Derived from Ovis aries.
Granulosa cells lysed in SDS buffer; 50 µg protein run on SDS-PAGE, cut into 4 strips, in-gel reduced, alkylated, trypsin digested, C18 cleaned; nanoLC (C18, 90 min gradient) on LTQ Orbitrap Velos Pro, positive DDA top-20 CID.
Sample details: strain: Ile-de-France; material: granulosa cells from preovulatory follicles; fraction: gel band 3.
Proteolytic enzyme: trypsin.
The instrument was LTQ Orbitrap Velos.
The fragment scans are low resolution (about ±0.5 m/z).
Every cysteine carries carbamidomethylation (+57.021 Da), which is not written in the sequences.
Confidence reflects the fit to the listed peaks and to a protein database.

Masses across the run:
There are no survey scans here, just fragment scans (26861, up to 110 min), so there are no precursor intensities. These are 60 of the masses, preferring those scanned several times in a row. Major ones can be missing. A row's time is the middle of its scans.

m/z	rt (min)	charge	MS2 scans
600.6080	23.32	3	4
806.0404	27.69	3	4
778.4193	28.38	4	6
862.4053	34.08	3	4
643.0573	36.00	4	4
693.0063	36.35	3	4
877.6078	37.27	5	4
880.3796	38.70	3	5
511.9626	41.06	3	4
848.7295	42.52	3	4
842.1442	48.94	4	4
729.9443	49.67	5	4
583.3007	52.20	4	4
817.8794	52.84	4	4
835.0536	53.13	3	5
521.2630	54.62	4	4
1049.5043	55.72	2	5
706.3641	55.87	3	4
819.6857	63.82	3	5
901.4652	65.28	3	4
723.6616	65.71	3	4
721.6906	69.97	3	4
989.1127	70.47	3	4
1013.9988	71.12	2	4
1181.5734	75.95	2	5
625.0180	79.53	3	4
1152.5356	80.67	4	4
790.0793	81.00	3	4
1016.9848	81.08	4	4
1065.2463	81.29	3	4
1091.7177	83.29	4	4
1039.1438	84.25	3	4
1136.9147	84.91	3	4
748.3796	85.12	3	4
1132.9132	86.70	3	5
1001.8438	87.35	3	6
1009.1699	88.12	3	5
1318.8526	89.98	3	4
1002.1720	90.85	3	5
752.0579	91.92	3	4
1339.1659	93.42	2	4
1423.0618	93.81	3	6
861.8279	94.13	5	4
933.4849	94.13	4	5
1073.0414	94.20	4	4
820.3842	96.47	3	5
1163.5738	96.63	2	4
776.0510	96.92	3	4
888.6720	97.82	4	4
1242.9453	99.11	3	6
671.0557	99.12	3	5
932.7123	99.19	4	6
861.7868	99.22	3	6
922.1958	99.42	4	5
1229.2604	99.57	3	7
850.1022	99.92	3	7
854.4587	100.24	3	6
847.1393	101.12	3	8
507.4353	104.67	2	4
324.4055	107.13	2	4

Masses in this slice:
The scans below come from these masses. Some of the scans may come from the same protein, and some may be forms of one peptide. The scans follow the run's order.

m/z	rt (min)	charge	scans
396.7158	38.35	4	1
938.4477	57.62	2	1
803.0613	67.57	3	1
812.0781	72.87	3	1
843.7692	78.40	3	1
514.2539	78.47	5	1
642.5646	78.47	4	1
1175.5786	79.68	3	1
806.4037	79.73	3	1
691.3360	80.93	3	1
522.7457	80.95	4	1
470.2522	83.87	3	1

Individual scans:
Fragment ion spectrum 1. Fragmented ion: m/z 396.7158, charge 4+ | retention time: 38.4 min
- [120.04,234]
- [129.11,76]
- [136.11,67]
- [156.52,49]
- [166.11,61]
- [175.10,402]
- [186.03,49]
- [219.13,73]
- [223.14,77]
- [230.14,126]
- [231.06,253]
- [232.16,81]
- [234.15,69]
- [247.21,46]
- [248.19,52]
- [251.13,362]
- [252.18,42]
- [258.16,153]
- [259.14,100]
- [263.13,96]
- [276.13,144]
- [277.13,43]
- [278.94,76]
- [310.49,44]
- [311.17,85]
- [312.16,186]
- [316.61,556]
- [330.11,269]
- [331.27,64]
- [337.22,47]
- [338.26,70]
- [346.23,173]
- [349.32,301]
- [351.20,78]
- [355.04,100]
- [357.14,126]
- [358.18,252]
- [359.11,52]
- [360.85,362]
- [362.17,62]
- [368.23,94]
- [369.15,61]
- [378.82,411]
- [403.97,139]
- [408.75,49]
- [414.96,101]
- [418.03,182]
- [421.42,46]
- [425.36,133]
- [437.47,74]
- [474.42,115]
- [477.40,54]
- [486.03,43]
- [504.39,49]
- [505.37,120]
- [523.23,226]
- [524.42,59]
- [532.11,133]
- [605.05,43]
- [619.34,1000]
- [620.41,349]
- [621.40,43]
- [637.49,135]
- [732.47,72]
Best hit: QFVFDLHSGKLHR
Probability correct: 0.98
From: Endoplasmic reticulum resident protein 44 (JEQ12_008984, A0A6P3E5U3)
Annotated peaks:
- [120.04,234] = immonium F
- [129.11,76] = ?
- [136.11,67] = ?
- [156.52,49] = ?
- [166.11,61] = ?
- [175.10,402] = y1+
- [186.03,49] = ?
- [219.13,73] = ?
- [223.14,77] = ?
- [230.14,126] = ?
- [231.06,253] = ?
- [232.16,81] = ?
- [234.15,69] = ?
- [247.21,46] = ?
- [248.19,52] = a2+
- [251.13,362] = ?
- [252.18,42] = ?
- [258.16,153] = b2-H2O+
- [259.14,100] = ?
- [263.13,96] = ?
- [276.13,144] = b2+
- [277.13,43] = ?
- [278.94,76] = ?
- [310.49,44] = ?
- [311.17,85] = ?
- [312.16,186] = y2+
- [316.61,556] = y8+++
- [330.11,269] = ?
- [331.27,64] = ?
- [337.22,47] = ?
- [338.26,70] = ?
- [346.23,173] = ?
- [349.32,301] = y6++
- [351.20,78] = ?
- [355.04,100] = y9+++
- [357.14,126] = b3-H2O+
- [358.18,252] = b3-NH3+
- [359.11,52] = b3-NH3+ M+1
- [360.85,362] = ?
- [362.17,62] = ?
- [368.23,94] = ?
- [369.15,61] = ?
- [378.82,411] = ?
- [403.97,139] = y10+++
- [408.75,49] = ?
- [414.96,101] = ?
- [418.03,182] = y7++
- [421.42,46] = ?
- [425.36,133] = y3+
- [437.47,74] = ?
- [474.42,115] = y8++
- [477.40,54] = ?
- [486.03,43] = ?
- [504.39,49] = ?
- [505.37,120] = ?
- [523.23,226] = ?
- [524.42,59] = ?
- [532.11,133] = y9++
- [605.05,43] = ?
- [619.34,1000] = b5-H2O+
- [620.41,349] = b5-H2O+ M+1
- [621.40,43] = ?
- [637.49,135] = ?
- [732.47,72] = ?

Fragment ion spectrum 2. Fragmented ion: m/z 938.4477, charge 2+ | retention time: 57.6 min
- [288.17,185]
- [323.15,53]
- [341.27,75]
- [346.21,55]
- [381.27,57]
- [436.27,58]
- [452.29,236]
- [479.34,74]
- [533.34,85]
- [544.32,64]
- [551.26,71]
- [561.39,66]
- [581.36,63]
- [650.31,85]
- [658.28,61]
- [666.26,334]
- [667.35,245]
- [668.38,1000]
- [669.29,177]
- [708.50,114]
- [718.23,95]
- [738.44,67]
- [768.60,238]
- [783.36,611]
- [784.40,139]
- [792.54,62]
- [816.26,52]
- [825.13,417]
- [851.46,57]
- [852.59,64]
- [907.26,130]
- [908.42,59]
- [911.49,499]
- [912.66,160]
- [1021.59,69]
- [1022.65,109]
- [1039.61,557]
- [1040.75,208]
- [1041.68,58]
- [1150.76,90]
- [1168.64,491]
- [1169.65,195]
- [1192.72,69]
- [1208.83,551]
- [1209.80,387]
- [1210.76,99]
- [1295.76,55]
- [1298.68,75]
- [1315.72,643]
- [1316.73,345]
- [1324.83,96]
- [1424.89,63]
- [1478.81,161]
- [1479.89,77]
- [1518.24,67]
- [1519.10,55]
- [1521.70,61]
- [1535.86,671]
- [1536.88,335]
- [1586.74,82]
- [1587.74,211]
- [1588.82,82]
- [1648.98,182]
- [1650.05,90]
Best hit: NIIGYFEQKDSENYR
Probability correct: 0.99
From: Endoplasmic reticulum resident protein 44 (JEQ12_008984, A0A6P3E5U3)
Annotated peaks:
- [288.17,185] = ?
- [323.15,53] = b3-H2O+
- [341.27,75] = b3+
- [346.21,55] = ?
- [381.27,57] = b4-NH3+
- [436.27,58] = ?
- [452.29,236] = y3+
- [479.34,74] = ?
- [533.34,85] = a5+
- [544.32,64] = b5-NH3+
- [551.26,71] = ?
- [561.39,66] = b5+
- [581.36,63] = y4+
- [650.31,85] = y5-H2O+
- [658.28,61] = y10++
- [666.26,334] = ?
- [667.35,245] = ?
- [668.38,1000] = y5+
- [669.29,177] = y5+ M+1
- [708.50,114] = b6+
- [718.23,95] = ?
- [738.44,67] = ?
- [768.60,238] = y12++
- [783.36,611] = y6+
- [784.40,139] = y6+ M+1
- [792.54,62] = ?
- [816.26,52] = ?
- [825.13,417] = y13++
- [851.46,57] = b14++
- [852.59,64] = ?
- [907.26,130] = ?
- [908.42,59] = ?
- [911.49,499] = y7+
- [912.66,160] = y7+ M+1
- [1021.59,69] = y8-H2O+
- [1022.65,109] = y8-NH3+
- [1039.61,557] = y8+
- [1040.75,208] = y8+ M+1
- [1041.68,58] = ?
- [1150.76,90] = y9-H2O+
- [1168.64,491] = y9+
- [1169.65,195] = y9+ M+1
- [1192.72,69] = ?
- [1208.83,551] = b10+
- [1209.80,387] = b10+ M+1
- [1210.76,99] = ?
- [1295.76,55] = b11+
- [1298.68,75] = y10-NH3+
- [1315.72,643] = y10+
- [1316.73,345] = y10+ M+1
- [1324.83,96] = ?
- [1424.89,63] = b12+
- [1478.81,161] = y11+
- [1479.89,77] = y11+ M+1
- [1518.24,67] = ?
- [1519.10,55] = ?
- [1521.70,61] = b13-NH3+
- [1535.86,671] = y12+
- [1536.88,335] = y12+ M+1
- [1586.74,82] = ?
- [1587.74,211] = ?
- [1588.82,82] = ?
- [1648.98,182] = y13+
- [1650.05,90] = y13+ M+1

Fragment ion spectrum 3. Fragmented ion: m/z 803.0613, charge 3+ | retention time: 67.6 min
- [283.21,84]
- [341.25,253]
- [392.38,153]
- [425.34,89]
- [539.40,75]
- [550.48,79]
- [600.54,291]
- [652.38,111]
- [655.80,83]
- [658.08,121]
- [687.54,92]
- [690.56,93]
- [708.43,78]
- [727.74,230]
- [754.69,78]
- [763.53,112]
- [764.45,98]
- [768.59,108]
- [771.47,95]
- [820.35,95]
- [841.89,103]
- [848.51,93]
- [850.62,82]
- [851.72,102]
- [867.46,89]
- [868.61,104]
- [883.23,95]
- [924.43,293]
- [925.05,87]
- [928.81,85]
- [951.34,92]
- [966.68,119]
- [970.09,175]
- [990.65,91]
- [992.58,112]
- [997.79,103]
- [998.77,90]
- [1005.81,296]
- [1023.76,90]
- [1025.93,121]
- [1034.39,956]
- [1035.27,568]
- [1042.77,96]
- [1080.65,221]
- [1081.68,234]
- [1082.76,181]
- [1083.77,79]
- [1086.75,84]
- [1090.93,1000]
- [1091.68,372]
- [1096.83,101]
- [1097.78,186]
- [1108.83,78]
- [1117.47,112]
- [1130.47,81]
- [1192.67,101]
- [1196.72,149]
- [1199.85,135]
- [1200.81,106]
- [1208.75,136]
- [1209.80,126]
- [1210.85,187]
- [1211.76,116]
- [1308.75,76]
Against scan 2, the neutral mass is about 531.28 Da heavier. Shared peaks include that scan's b3+, b6+, b10+ and b14++. Shifted by that mass, divided by the ion's charge: that scan's y5+ to 1199.85 (y9+ here), y12++ to 1034.39 (y16++ here), y13++ to 1090.93 (y17++ here).
Best hit: NIIGYFEQKDSENYRVFER
Probability correct: 0.99
From: Endoplasmic reticulum resident protein 44 (JEQ12_008984, A0A6P3E5U3)
Annotated peaks:
- [283.21,84] = ?
- [341.25,253] = b3+
- [392.38,153] = ?
- [425.34,89] = ?
- [539.40,75] = ?
- [550.48,79] = y4+
- [600.54,291] = y9++
- [652.38,111] = ?
- [655.80,83] = ?
- [658.08,121] = y10++
- [687.54,92] = ?
- [690.56,93] = b6-H2O+
- [708.43,78] = b6+
- [727.74,230] = y17+++
- [754.69,78] = ?
- [763.53,112] = ?
- [764.45,98] = ?
- [768.59,108] = ?
- [771.47,95] = ?
- [820.35,95] = ?
- [841.89,103] = ?
- [848.51,93] = ?
- [850.62,82] = y13++
- [851.72,102] = b14++
- [867.46,89] = ?
- [868.61,104] = ?
- [883.23,95] = ?
- [924.43,293] = y14++
- [925.05,87] = ?
- [928.81,85] = ?
- [951.34,92] = ?
- [966.68,119] = y7-NH3+
- [970.09,175] = b16-H2O++
- [990.65,91] = ?
- [992.58,112] = ?
- [997.79,103] = ?
- [998.77,90] = ?
- [1005.81,296] = y15++
- [1023.76,90] = ?
- [1025.93,121] = ?
- [1034.39,956] = y16++
- [1035.27,568] = ?
- [1042.77,96] = ?
- [1080.65,221] = ?
- [1081.68,234] = ?
- [1082.76,181] = ?
- [1083.77,79] = ?
- [1086.75,84] = ?
- [1090.93,1000] = y17++
- [1091.68,372] = ?
- [1096.83,101] = ?
- [1097.78,186] = ?
- [1108.83,78] = ?
- [1117.47,112] = b18++
- [1130.47,81] = ?
- [1192.67,101] = ?
- [1196.72,149] = ?
- [1199.85,135] = y9+
- [1200.81,106] = y9+ M+1
- [1208.75,136] = b10+
- [1209.80,126] = b10+ M+1
- [1210.85,187] = ?
- [1211.76,116] = ?
- [1308.75,76] = ?

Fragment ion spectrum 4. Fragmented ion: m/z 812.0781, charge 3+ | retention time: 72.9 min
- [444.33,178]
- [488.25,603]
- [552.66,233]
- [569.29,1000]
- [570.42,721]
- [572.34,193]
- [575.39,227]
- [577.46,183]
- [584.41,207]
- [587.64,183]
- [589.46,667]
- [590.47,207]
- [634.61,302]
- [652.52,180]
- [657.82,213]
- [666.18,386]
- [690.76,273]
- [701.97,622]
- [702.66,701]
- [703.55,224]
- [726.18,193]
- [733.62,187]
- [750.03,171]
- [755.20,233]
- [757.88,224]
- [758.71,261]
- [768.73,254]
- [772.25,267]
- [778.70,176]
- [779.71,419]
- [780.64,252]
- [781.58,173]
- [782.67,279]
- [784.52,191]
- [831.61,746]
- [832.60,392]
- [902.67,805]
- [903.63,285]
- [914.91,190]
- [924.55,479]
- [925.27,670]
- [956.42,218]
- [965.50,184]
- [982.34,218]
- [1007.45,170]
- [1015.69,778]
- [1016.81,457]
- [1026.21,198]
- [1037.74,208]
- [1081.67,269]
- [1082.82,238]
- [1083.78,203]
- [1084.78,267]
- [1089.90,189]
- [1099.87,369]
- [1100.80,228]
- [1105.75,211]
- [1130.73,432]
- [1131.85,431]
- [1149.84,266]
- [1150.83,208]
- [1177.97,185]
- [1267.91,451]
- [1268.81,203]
Best hit: QQKSDPIQELHDLAEITTPDR
Probability correct: 0.99
From: Endoplasmic reticulum resident protein 44 (JEQ12_008984, A0A6P3E5U3)
Annotated peaks:
- [444.33,178] = ?
- [488.25,603] = y4+
- [552.66,233] = ?
- [569.29,1000] = ?
- [570.42,721] = ?
- [572.34,193] = ?
- [575.39,227] = ?
- [577.46,183] = ?
- [584.41,207] = ?
- [587.64,183] = ?
- [589.46,667] = y5+
- [590.47,207] = y5+ M+1
- [634.61,302] = y11++
- [652.52,180] = ?
- [657.82,213] = ?
- [666.18,386] = ?
- [690.76,273] = ?
- [701.97,622] = ?
- [702.66,701] = y6+
- [703.55,224] = y6+ M+1
- [726.18,193] = ?
- [733.62,187] = ?
- [750.03,171] = ?
- [755.20,233] = ?
- [757.88,224] = ?
- [758.71,261] = ?
- [768.73,254] = ?
- [772.25,267] = ?
- [778.70,176] = ?
- [779.71,419] = ?
- [780.64,252] = ?
- [781.58,173] = ?
- [782.67,279] = ?
- [784.52,191] = ?
- [831.61,746] = y7+
- [832.60,392] = y7+ M+1
- [902.67,805] = y8+
- [903.63,285] = y8+ M+1
- [914.91,190] = ?
- [924.55,479] = y16++
- [925.27,670] = ?
- [956.42,218] = ?
- [965.50,184] = ?
- [982.34,218] = y17++
- [1007.45,170] = ?
- [1015.69,778] = y9+
- [1016.81,457] = y9+ M+1
- [1026.21,198] = ?
- [1037.74,208] = b9-NH3+
- [1081.67,269] = ?
- [1082.82,238] = ?
- [1083.78,203] = ?
- [1084.78,267] = ?
- [1089.90,189] = y19++
- [1099.87,369] = ?
- [1100.80,228] = ?
- [1105.75,211] = ?
- [1130.73,432] = y10+ or b20++
- [1131.85,431] = ?
- [1149.84,266] = ?
- [1150.83,208] = ?
- [1177.97,185] = ?
- [1267.91,451] = y11+
- [1268.81,203] = y11+ M+1

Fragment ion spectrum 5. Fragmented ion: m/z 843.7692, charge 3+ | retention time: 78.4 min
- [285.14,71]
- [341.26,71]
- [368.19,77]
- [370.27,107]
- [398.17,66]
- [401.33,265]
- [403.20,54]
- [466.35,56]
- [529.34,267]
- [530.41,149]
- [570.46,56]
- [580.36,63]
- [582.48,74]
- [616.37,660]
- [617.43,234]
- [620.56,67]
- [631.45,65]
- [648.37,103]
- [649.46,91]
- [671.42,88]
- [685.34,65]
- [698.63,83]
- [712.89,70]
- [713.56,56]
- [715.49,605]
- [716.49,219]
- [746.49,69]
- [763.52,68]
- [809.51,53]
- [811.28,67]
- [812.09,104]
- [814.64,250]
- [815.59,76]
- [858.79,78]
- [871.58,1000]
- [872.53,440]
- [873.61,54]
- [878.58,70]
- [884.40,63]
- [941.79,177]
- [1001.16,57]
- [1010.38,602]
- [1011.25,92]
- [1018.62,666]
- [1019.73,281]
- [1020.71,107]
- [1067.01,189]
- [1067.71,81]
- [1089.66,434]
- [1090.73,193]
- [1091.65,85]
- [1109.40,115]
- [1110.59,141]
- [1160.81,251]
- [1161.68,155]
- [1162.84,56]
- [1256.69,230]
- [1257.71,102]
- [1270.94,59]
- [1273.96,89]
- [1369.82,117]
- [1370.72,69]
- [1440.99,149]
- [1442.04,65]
Best hit: VANILHDDCAFLAAFGVVSKPER
Probability correct: 0.99
From: Endoplasmic reticulum resident protein 44 (JEQ12_008984, A0A6P3E5U3)
Annotated peaks:
- [285.14,71] = b3+
- [341.26,71] = ?
- [368.19,77] = ?
- [370.27,107] = ?
- [398.17,66] = b4+
- [401.33,265] = y3+
- [403.20,54] = ?
- [466.35,56] = ?
- [529.34,267] = y4+
- [530.41,149] = ?
- [570.46,56] = ?
- [580.36,63] = ?
- [582.48,74] = ?
- [616.37,660] = y5+
- [617.43,234] = y5+ M+1
- [620.56,67] = ?
- [631.45,65] = b6-NH3+
- [648.37,103] = b6+
- [649.46,91] = ?
- [671.42,88] = ?
- [685.34,65] = b12++
- [698.63,83] = ?
- [712.89,70] = ?
- [713.56,56] = ?
- [715.49,605] = y6+
- [716.49,219] = y6+ M+1
- [746.49,69] = ?
- [763.52,68] = b7+
- [809.51,53] = ?
- [811.28,67] = ?
- [812.09,104] = ?
- [814.64,250] = y7+
- [815.59,76] = y7+ M+1
- [858.79,78] = b16++
- [871.58,1000] = y8+
- [872.53,440] = y8+ M+1
- [873.61,54] = ?
- [878.58,70] = b8+
- [884.40,63] = ?
- [941.79,177] = y17++
- [1001.16,57] = ?
- [1010.38,602] = y18++
- [1011.25,92] = ?
- [1018.62,666] = y9+
- [1019.73,281] = y9+ M+1
- [1020.71,107] = ?
- [1067.01,189] = y19++
- [1067.71,81] = ?
- [1089.66,434] = y10+
- [1090.73,193] = y10+ M+1
- [1091.65,85] = ?
- [1109.40,115] = ?
- [1110.59,141] = ?
- [1160.81,251] = y11+
- [1161.68,155] = y11+ M+1
- [1162.84,56] = ?
- [1256.69,230] = b11+
- [1257.71,102] = b11+ M+1
- [1270.94,59] = ?
- [1273.96,89] = ?
- [1369.82,117] = b12+
- [1370.72,69] = b12+ M+1
- [1440.99,149] = ?
- [1442.04,65] = ?

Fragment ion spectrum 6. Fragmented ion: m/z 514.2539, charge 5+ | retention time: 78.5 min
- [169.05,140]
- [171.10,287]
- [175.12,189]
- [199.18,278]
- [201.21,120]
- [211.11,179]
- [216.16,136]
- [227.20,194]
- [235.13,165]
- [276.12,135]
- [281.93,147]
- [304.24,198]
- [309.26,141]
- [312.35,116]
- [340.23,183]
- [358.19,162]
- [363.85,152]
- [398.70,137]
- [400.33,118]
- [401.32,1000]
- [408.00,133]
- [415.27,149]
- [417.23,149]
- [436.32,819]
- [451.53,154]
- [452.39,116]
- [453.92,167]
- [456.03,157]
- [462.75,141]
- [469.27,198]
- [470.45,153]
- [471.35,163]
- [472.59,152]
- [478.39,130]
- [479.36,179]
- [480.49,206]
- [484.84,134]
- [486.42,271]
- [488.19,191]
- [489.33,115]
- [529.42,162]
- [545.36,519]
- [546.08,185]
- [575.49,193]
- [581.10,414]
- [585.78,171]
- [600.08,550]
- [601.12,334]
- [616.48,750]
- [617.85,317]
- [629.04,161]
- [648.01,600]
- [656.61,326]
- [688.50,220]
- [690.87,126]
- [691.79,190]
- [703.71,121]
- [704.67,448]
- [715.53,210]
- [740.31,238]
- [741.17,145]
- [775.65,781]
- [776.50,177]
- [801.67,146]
Compared with scan 5, this peptide measures about 37.95 Da heavier. Shared peaks include that scan's y3+, y4+, y5+ and y6+. Moved by the same mass, divided by the ion's charge: that scan's b12++ to 704.67.
Best hit: VANILHDDCAFLAAFGVVSKPER and a calcium ion in place of two protons (+37.947 Da), position not fixed by the fragments
Probability correct: 0.90
From: Endoplasmic reticulum resident protein 44 (JEQ12_008984, A0A6P3E5U3)
Annotated peaks:
- [169.05,140] = ?
- [171.10,287] = b2+
- [175.12,189] = y1+
- [199.18,278] = ?
- [201.21,120] = ?
- [211.11,179] = ?
- [216.16,136] = ?
- [227.20,194] = ?
- [235.13,165] = ?
- [276.12,135] = ?
- [281.93,147] = ?
- [304.24,198] = y2+
- [309.26,141] = ?
- [312.35,116] = ?
- [340.23,183] = ?
- [358.19,162] = ?
- [363.85,152] = ?
- [398.70,137] = ?
- [400.33,118] = ?
- [401.32,1000] = y3+
- [408.00,133] = ?
- [415.27,149] = ?
- [417.23,149] = ?
- [436.32,819] = y8++
- [451.53,154] = ?
- [452.39,116] = ?
- [453.92,167] = ?
- [456.03,157] = ?
- [462.75,141] = ?
- [469.27,198] = ?
- [470.45,153] = ?
- [471.35,163] = ?
- [472.59,152] = ?
- [478.39,130] = ?
- [479.36,179] = ?
- [480.49,206] = ?
- [484.84,134] = ?
- [486.42,271] = ?
- [488.19,191] = ?
- [489.33,115] = ?
- [529.42,162] = y4+
- [545.36,519] = ?
- [546.08,185] = ?
- [575.49,193] = ?
- [581.10,414] = y11++
- [585.78,171] = ?
- [600.08,550] = ?
- [601.12,334] = ?
- [616.48,750] = y5+
- [617.85,317] = ?
- [629.04,161] = ?
- [648.01,600] = b11++
- [656.61,326] = ?
- [688.50,220] = ?
- [690.87,126] = ?
- [691.79,190] = ?
- [703.71,121] = ?
- [704.67,448] = b12++
- [715.53,210] = y6+
- [740.31,238] = ?
- [741.17,145] = ?
- [775.65,781] = b14++
- [776.50,177] = ?
- [801.67,146] = ?

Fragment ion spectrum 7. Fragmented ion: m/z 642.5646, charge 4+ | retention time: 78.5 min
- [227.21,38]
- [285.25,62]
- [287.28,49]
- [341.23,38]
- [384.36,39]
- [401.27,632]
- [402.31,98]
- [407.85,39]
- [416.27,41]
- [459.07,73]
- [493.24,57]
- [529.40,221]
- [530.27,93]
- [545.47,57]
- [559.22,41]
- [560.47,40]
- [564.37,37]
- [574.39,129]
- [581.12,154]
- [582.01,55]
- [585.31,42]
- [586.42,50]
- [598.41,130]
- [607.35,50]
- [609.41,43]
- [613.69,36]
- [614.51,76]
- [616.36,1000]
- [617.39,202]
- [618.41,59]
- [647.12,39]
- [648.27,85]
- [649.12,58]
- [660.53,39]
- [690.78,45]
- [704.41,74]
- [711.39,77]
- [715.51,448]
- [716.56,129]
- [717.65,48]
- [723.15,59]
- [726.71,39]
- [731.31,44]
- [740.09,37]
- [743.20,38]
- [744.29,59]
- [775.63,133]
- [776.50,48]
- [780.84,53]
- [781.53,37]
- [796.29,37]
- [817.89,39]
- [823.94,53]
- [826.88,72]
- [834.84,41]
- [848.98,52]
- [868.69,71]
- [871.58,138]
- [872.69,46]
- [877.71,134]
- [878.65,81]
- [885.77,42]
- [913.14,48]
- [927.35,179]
Same neutral mass as scan 6, at another charge and at about the same time. The peaks in common include that scan's b12++, b14++, y3+, y4+, y5+, y6+ and y11++.
Best hit: VANILHDDCAFLAAFGVVSKPER and a calcium ion in place of two protons (+37.947 Da), position not fixed by the fragments
Probability correct: 0.90
From: Endoplasmic reticulum resident protein 44 (JEQ12_008984, A0A6P3E5U3)
Annotated peaks:
- [227.21,38] = ?
- [285.25,62] = b3+
- [287.28,49] = ?
- [341.23,38] = ?
- [384.36,39] = ?
- [401.27,632] = y3+
- [402.31,98] = y3+ M+1
- [407.85,39] = ?
- [416.27,41] = ?
- [459.07,73] = ?
- [493.24,57] = ?
- [529.40,221] = y4+
- [530.27,93] = y4+ M+1
- [545.47,57] = ?
- [559.22,41] = ?
- [560.47,40] = ?
- [564.37,37] = ?
- [574.39,129] = b10++
- [581.12,154] = y11++
- [582.01,55] = ?
- [585.31,42] = ?
- [586.42,50] = ?
- [598.41,130] = y5-H2O+
- [607.35,50] = ?
- [609.41,43] = ?
- [613.69,36] = ?
- [614.51,76] = ?
- [616.36,1000] = y5+
- [617.39,202] = y5+ M+1
- [618.41,59] = ?
- [647.12,39] = ?
- [648.27,85] = ?
- [649.12,58] = ?
- [660.53,39] = ?
- [690.78,45] = ?
- [704.41,74] = b12++
- [711.39,77] = ?
- [715.51,448] = y6+
- [716.56,129] = y6+ M+1
- [717.65,48] = ?
- [723.15,59] = ?
- [726.71,39] = ?
- [731.31,44] = ?
- [740.09,37] = ?
- [743.20,38] = ?
- [744.29,59] = ?
- [775.63,133] = b14++
- [776.50,48] = ?
- [780.84,53] = ?
- [781.53,37] = ?
- [796.29,37] = ?
- [817.89,39] = ?
- [823.94,53] = ?
- [826.88,72] = ?
- [834.84,41] = ?
- [848.98,52] = b15++
- [868.69,71] = ?
- [871.58,138] = y8+
- [872.69,46] = y8+ M+1
- [877.71,134] = b16++
- [878.65,81] = ?
- [885.77,42] = ?
- [913.14,48] = ?
- [927.35,179] = b17++

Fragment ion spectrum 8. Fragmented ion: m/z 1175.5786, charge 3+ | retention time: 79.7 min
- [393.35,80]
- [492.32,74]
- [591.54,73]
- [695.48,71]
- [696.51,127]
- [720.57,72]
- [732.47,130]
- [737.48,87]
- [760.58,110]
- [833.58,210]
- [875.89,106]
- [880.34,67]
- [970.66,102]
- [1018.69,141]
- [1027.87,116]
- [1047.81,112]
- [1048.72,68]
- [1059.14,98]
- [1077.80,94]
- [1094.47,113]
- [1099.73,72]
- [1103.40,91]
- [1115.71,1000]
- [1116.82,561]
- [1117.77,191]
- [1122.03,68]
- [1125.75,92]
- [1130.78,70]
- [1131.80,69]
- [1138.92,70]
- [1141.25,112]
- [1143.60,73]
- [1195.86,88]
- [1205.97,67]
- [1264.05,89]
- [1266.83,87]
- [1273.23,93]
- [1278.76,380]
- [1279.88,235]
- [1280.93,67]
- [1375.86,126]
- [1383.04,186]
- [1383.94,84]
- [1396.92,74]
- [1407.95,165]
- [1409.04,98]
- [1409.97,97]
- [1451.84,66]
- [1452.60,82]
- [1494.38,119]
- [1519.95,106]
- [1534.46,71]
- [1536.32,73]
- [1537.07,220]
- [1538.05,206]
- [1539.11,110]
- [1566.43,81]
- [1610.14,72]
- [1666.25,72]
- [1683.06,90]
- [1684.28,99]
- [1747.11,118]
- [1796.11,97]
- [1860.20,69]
Best hit: FSQM[+15.9949]LHPIFEEASNVIKEEYPNANQVVFAR selected as M+1
Probability correct: 0.25
Lower-ranked matches: FSQM[+15.9949]LHPIFEEASN[+0.9840]VIKEEYPNANQVVFAR [0.25]; FSQM[+15.9949]LHPIFEEASNVIKEEYPN[+0.9840]ANQVVFAR [0.05]; none of these [0.45]
From: Endoplasmic reticulum resident protein 44 (JEQ12_008984, A0A6P3E5U3), if the peptide is right
Annotated peaks (first sequence):
- [393.35,80] = y3+
- [492.32,74] = ?
- [591.54,73] = y5+
- [695.48,71] = ?
- [696.51,127] = ?
- [720.57,72] = ?
- [732.47,130] = a6+
- [737.48,87] = ?
- [760.58,110] = b6+
- [833.58,210] = y7+
- [875.89,106] = ?
- [880.34,67] = ?
- [970.66,102] = b8+
- [1018.69,141] = y9+
- [1027.87,116] = ?
- [1047.81,112] = ?
- [1048.72,68] = ?
- [1059.14,98] = b18++
- [1077.80,94] = ?
- [1094.47,113] = ?
- [1099.73,72] = b9-H2O+
- [1103.40,91] = ?
- [1115.71,1000] = y10+
- [1116.82,561] = y10+ M+1
- [1117.77,191] = ?
- [1122.03,68] = ?
- [1125.75,92] = ?
- [1130.78,70] = y20-H2O++
- [1131.80,69] = ?
- [1138.92,70] = ?
- [1141.25,112] = ?
- [1143.60,73] = ?
- [1195.86,88] = ?
- [1205.97,67] = ?
- [1264.05,89] = ?
- [1266.83,87] = ?
- [1273.23,93] = ?
- [1278.76,380] = y11+
- [1279.88,235] = y11+ M+1
- [1280.93,67] = ?
- [1375.86,126] = b11+
- [1383.04,186] = y24++
- [1383.94,84] = ?
- [1396.92,74] = ?
- [1407.95,165] = y12+
- [1409.04,98] = y12+ M+1
- [1409.97,97] = ?
- [1451.84,66] = ?
- [1452.60,82] = ?
- [1494.38,119] = ?
- [1519.95,106] = y13-NH3+
- [1534.46,71] = ?
- [1536.32,73] = ?
- [1537.07,220] = y13+
- [1538.05,206] = y13+ M+1
- [1539.11,110] = ?
- [1566.43,81] = b27++
- [1610.14,72] = ?
- [1666.25,72] = ?
- [1683.06,90] = ?
- [1684.28,99] = ?
- [1747.11,118] = b15+
- [1796.11,97] = ?
- [1860.20,69] = ?

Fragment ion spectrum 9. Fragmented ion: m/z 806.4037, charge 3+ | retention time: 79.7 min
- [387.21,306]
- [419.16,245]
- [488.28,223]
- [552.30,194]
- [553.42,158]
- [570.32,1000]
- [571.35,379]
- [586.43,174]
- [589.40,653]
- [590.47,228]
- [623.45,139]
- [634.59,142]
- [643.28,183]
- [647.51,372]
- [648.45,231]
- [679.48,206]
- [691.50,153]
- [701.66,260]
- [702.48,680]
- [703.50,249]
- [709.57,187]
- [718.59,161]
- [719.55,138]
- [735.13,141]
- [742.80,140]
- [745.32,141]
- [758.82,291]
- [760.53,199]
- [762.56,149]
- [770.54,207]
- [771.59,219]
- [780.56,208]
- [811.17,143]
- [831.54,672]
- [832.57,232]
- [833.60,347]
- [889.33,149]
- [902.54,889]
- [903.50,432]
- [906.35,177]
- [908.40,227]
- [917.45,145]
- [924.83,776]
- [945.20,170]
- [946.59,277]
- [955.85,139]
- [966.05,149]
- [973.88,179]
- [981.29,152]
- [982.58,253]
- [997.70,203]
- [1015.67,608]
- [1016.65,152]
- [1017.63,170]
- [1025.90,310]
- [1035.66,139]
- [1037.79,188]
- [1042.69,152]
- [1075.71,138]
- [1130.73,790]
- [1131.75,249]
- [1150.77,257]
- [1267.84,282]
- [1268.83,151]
Against scan 4, the neutral mass is about 17.02 Da lighter. Shared peaks include that scan's y5+, y6+, y7+, y8+, y9+, y11+, y11++ and y16++.
Best hit: [-17.0265]-QQKSDPIQELHDLAEITTPDR
Probability correct: 0.99
From: Endoplasmic reticulum resident protein 44 (JEQ12_008984, A0A6P3E5U3)
Annotated peaks:
- [387.21,306] = y3+
- [419.16,245] = ?
- [488.28,223] = y4+
- [552.30,194] = b5-H2O+
- [553.42,158] = ?
- [570.32,1000] = b5+
- [571.35,379] = b5+ M+1
- [586.43,174] = ?
- [589.40,653] = y5+
- [590.47,228] = y5+ M+1
- [623.45,139] = ?
- [634.59,142] = y11++
- [643.28,183] = ?
- [647.51,372] = ?
- [648.45,231] = ?
- [679.48,206] = ?
- [691.50,153] = ?
- [701.66,260] = ?
- [702.48,680] = y6+
- [703.50,249] = y6+ M+1
- [709.57,187] = ?
- [718.59,161] = ?
- [719.55,138] = ?
- [735.13,141] = ?
- [742.80,140] = ?
- [745.32,141] = ?
- [758.82,291] = b13++
- [760.53,199] = ?
- [762.56,149] = ?
- [770.54,207] = ?
- [771.59,219] = ?
- [780.56,208] = b7+
- [811.17,143] = ?
- [831.54,672] = y7+
- [832.57,232] = y7+ M+1
- [833.60,347] = ?
- [889.33,149] = ?
- [902.54,889] = y8+
- [903.50,432] = y8+ M+1
- [906.35,177] = ?
- [908.40,227] = ?
- [917.45,145] = ?
- [924.83,776] = y16++
- [945.20,170] = ?
- [946.59,277] = ?
- [955.85,139] = ?
- [966.05,149] = ?
- [973.88,179] = ?
- [981.29,152] = ?
- [982.58,253] = ?
- [997.70,203] = ?
- [1015.67,608] = y9+
- [1016.65,152] = y9+ M+1
- [1017.63,170] = ?
- [1025.90,310] = y18++
- [1035.66,139] = ?
- [1037.79,188] = ?
- [1042.69,152] = ?
- [1075.71,138] = ?
- [1130.73,790] = y10+
- [1131.75,249] = y10+ M+1
- [1150.77,257] = b10+
- [1267.84,282] = y11+
- [1268.83,151] = y11+ M+1

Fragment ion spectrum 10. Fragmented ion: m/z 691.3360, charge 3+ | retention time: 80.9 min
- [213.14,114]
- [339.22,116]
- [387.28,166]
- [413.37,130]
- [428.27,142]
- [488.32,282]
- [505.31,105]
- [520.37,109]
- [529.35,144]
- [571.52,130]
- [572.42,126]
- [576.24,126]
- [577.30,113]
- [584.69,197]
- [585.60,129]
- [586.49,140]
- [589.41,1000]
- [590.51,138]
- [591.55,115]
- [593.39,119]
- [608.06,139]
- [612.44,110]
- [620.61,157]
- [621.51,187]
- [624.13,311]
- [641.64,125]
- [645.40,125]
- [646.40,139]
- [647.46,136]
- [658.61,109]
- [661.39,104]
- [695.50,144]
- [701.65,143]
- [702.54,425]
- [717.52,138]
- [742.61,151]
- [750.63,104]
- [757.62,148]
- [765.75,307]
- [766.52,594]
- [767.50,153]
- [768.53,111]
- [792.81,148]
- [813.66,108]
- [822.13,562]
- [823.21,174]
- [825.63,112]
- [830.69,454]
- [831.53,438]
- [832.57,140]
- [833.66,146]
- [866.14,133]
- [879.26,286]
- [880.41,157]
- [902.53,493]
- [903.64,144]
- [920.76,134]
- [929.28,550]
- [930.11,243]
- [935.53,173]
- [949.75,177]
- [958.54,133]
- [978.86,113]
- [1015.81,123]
Against scan 4, this peptide measures about 362.23 Da lighter. Recurring here: that scan's y4+, y5+, y6+, y7+ and y8+.
Best hit: SDPIQELHDLAEITTPDR plus a sodium ion in place of a proton (+21.982 Da), site not determined
Probability correct: 0.90
From: Endoplasmic reticulum resident protein 44 (JEQ12_008984, A0A6P3E5U3)
Annotated peaks:
- [213.14,114] = ?
- [339.22,116] = ?
- [387.28,166] = y3+
- [413.37,130] = b4+
- [428.27,142] = ?
- [488.32,282] = y4+
- [505.31,105] = ?
- [520.37,109] = ?
- [529.35,144] = b9++
- [571.52,130] = ?
- [572.42,126] = ?
- [576.24,126] = ?
- [577.30,113] = ?
- [584.69,197] = ?
- [585.60,129] = ?
- [586.49,140] = ?
- [589.41,1000] = y5+
- [590.51,138] = y5+ M+1
- [591.55,115] = ?
- [593.39,119] = ?
- [608.06,139] = ?
- [612.44,110] = ?
- [620.61,157] = ?
- [621.51,187] = b11++
- [624.13,311] = y16+++
- [641.64,125] = ?
- [645.40,125] = y11++
- [646.40,139] = ?
- [647.46,136] = ?
- [658.61,109] = ?
- [661.39,104] = ?
- [695.50,144] = ?
- [701.65,143] = ?
- [702.54,425] = y6+
- [717.52,138] = ?
- [742.61,151] = b13++
- [750.63,104] = ?
- [757.62,148] = ?
- [765.75,307] = ?
- [766.52,594] = y13++
- [767.50,153] = ?
- [768.53,111] = ?
- [792.81,148] = ?
- [813.66,108] = ?
- [822.13,562] = ?
- [823.21,174] = ?
- [825.63,112] = ?
- [830.69,454] = y14++
- [831.53,438] = y7+
- [832.57,140] = y7+ M+1
- [833.66,146] = ?
- [866.14,133] = ?
- [879.26,286] = ?
- [880.41,157] = ?
- [902.53,493] = y8+
- [903.64,144] = y8+ M+1
- [920.76,134] = ?
- [929.28,550] = ?
- [930.11,243] = ?
- [935.53,173] = y16++
- [949.75,177] = b17++
- [958.54,133] = ?
- [978.86,113] = ?
- [1015.81,123] = ?

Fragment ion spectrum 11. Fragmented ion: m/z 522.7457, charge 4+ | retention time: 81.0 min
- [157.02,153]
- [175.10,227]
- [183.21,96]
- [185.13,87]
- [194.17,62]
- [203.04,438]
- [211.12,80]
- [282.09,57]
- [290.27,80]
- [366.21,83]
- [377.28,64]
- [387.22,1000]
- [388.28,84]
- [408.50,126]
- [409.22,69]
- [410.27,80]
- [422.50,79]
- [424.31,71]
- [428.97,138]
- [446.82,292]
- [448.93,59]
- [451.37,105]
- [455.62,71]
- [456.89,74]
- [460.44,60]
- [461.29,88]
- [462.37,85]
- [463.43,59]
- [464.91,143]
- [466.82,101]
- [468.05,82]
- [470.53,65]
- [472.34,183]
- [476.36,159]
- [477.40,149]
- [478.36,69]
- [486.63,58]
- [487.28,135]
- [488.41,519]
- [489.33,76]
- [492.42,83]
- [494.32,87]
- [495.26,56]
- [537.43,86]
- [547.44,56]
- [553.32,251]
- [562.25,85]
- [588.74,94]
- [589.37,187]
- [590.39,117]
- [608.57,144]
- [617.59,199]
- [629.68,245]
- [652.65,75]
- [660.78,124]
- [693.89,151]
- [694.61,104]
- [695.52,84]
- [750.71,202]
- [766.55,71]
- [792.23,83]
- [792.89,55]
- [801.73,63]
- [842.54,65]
Against scan 10, the neutral mass is about 15.97 Da heavier. Shared peaks include that scan's y3+, y4+ and y5+. Moved by the same mass, divided by the ion's charge: that scan's b9++ to 537.43.
Best hit: SDPIQELHDLAEITTPDR + a potassium ion in place of a proton (+37.956 Da) (site open)
Probability correct: 0.90
From: Endoplasmic reticulum resident protein 44 (JEQ12_008984, A0A6P3E5U3)
Annotated peaks:
- [157.02,153] = ?
- [175.10,227] = y1+
- [183.21,96] = ?
- [185.13,87] = ?
- [194.17,62] = y3++
- [203.04,438] = b2+
- [211.12,80] = ?
- [282.09,57] = b3-H2O+
- [290.27,80] = y2+
- [366.21,83] = ?
- [377.28,64] = ?
- [387.22,1000] = y3+
- [388.28,84] = y3+ M+1
- [408.50,126] = ?
- [409.22,69] = ?
- [410.27,80] = ?
- [422.50,79] = ?
- [424.31,71] = ?
- [428.97,138] = ?
- [446.82,292] = ?
- [448.93,59] = ?
- [451.37,105] = ?
- [455.62,71] = ?
- [456.89,74] = ?
- [460.44,60] = ?
- [461.29,88] = ?
- [462.37,85] = ?
- [463.43,59] = ?
- [464.91,143] = ?
- [466.82,101] = ?
- [468.05,82] = ?
- [470.53,65] = ?
- [472.34,183] = ?
- [476.36,159] = ?
- [477.40,149] = ?
- [478.36,69] = ?
- [486.63,58] = ?
- [487.28,135] = ?
- [488.41,519] = y4+
- [489.33,76] = y4+ M+1
- [492.42,83] = ?
- [494.32,87] = ?
- [495.26,56] = ?
- [537.43,86] = b9++
- [547.44,56] = ?
- [553.32,251] = ?
- [562.25,85] = ?
- [588.74,94] = ?
- [589.37,187] = y5+
- [590.39,117] = ?
- [608.57,144] = ?
- [617.59,199] = ?
- [629.68,245] = ?
- [652.65,75] = ?
- [660.78,124] = ?
- [693.89,151] = b12++
- [694.61,104] = ?
- [695.52,84] = ?
- [750.71,202] = ?
- [766.55,71] = ?
- [792.23,83] = ?
- [792.89,55] = ?
- [801.73,63] = ?
- [842.54,65] = b15-H2O++

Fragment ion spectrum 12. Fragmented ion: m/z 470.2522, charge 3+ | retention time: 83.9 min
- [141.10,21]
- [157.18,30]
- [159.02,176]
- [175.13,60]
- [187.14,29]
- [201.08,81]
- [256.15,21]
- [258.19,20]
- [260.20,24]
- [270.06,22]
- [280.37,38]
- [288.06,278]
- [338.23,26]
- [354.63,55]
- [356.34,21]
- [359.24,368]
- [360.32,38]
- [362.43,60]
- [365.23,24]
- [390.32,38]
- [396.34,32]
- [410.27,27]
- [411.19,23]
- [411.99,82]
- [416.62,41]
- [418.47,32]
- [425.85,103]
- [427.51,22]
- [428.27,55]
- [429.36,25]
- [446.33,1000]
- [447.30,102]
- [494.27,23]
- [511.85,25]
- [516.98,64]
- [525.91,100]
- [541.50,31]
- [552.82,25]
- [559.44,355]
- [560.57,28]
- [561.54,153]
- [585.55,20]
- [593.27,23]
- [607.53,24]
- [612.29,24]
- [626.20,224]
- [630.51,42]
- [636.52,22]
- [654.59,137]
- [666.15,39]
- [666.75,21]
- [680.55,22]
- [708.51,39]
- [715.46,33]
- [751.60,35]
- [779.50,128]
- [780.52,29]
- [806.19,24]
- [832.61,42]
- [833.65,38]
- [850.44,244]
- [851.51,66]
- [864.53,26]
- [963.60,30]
Best hit: MRSALCKHHLR
Probability correct: 0.95
From: Uncharacterized protein (MGMT, A0AC11CU84)
Annotated peaks:
- [141.10,21] = ?
- [157.18,30] = ?
- [159.02,176] = ?
- [175.13,60] = y1+
- [187.14,29] = ?
- [201.08,81] = ?
- [256.15,21] = ?
- [258.19,20] = ?
- [260.20,24] = a2+
- [270.06,22] = ?
- [280.37,38] = ?
- [288.06,278] = b2+ or y2+
- [338.23,26] = ?
- [354.63,55] = ?
- [356.34,21] = ?
- [359.24,368] = ?
- [360.32,38] = ?
- [362.43,60] = ?
- [365.23,24] = ?
- [390.32,38] = ?
- [396.34,32] = ?
- [410.27,27] = ?
- [411.19,23] = ?
- [411.99,82] = ?
- [416.62,41] = ?
- [418.47,32] = ?
- [425.85,103] = y6++
- [427.51,22] = ?
- [428.27,55] = ?
- [429.36,25] = ?
- [446.33,1000] = b4+
- [447.30,102] = b4+ M+1
- [494.27,23] = ?
- [511.85,25] = ?
- [516.98,64] = ?
- [525.91,100] = ?
- [541.50,31] = ?
- [552.82,25] = ?
- [559.44,355] = b5+
- [560.57,28] = b5+ M+1
- [561.54,153] = y9++ or b9++
- [585.55,20] = ?
- [593.27,23] = ?
- [607.53,24] = ?
- [612.29,24] = ?
- [626.20,224] = ?
- [630.51,42] = ?
- [636.52,22] = ?
- [654.59,137] = ?
- [666.15,39] = ?
- [666.75,21] = ?
- [680.55,22] = ?
- [708.51,39] = ?
- [715.46,33] = ?
- [751.60,35] = ?
- [779.50,128] = ?
- [780.52,29] = ?
- [806.19,24] = ?
- [832.61,42] = ?
- [833.65,38] = ?
- [850.44,244] = y6+
- [851.51,66] = y6+ M+1
- [864.53,26] = ?
- [963.60,30] = y7+

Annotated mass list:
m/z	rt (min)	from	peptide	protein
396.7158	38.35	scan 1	QFVFDLHSGKLHR	Endoplasmic reticulum resident protein 44 (A0A6P3E5U3)
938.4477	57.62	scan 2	NIIGYFEQKDSENYR	Endoplasmic reticulum resident protein 44 (A0A6P3E5U3)
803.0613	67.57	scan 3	NIIGYFEQKDSENYRVFER	Endoplasmic reticulum resident protein 44 (A0A6P3E5U3)
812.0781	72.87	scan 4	QQKSDPIQELHDLAEITTPDR	Endoplasmic reticulum resident protein 44 (A0A6P3E5U3)
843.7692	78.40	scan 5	VANILHDDCAFLAAFGVVSKPER	Endoplasmic reticulum resident protein 44 (A0A6P3E5U3)
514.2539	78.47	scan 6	VANILHDDCAFLAAFGVVSKPER, carrying a calcium ion in place of two protons (+37.947 Da) at an undetermined site	Endoplasmic reticulum resident protein 44 (A0A6P3E5U3)
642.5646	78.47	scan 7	VANILHDDCAFLAAFGVVSKPER plus a calcium ion in place of two protons (+37.947 Da), site not determined	Endoplasmic reticulum resident protein 44 (A0A6P3E5U3)
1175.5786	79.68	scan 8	FSQM[+15.9949]LHPIFEEASNVIKEEYPNANQVVFAR selected as M+1 (only a guess)	Endoplasmic reticulum resident protein 44 (A0A6P3E5U3), if the peptide is right
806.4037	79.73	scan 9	[-17.0265]-QQKSDPIQELHDLAEITTPDR	Endoplasmic reticulum resident protein 44 (A0A6P3E5U3)
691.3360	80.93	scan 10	SDPIQELHDLAEITTPDR, carrying a sodium ion in place of a proton (+21.982 Da) at an undetermined site	Endoplasmic reticulum resident protein 44 (A0A6P3E5U3)
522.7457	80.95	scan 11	SDPIQELHDLAEITTPDR, carrying a potassium ion in place of a proton (+37.956 Da) at an undetermined site	Endoplasmic reticulum resident protein 44 (A0A6P3E5U3)
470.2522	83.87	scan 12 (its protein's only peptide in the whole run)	MRSALCKHHLR	MGMT (rests on one peptide)

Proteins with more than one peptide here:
- Scans 1, 2, 3, 4, 5, 6, 7, 9, 10 and 11: 6 peptides of Endoplasmic reticulum resident protein 44 (JEQ12_008984, A0A6P3E5U3). These scans cover residues 138-158, 162-203 and 346-358 of its 406 residues. Scan 8 may belong here too.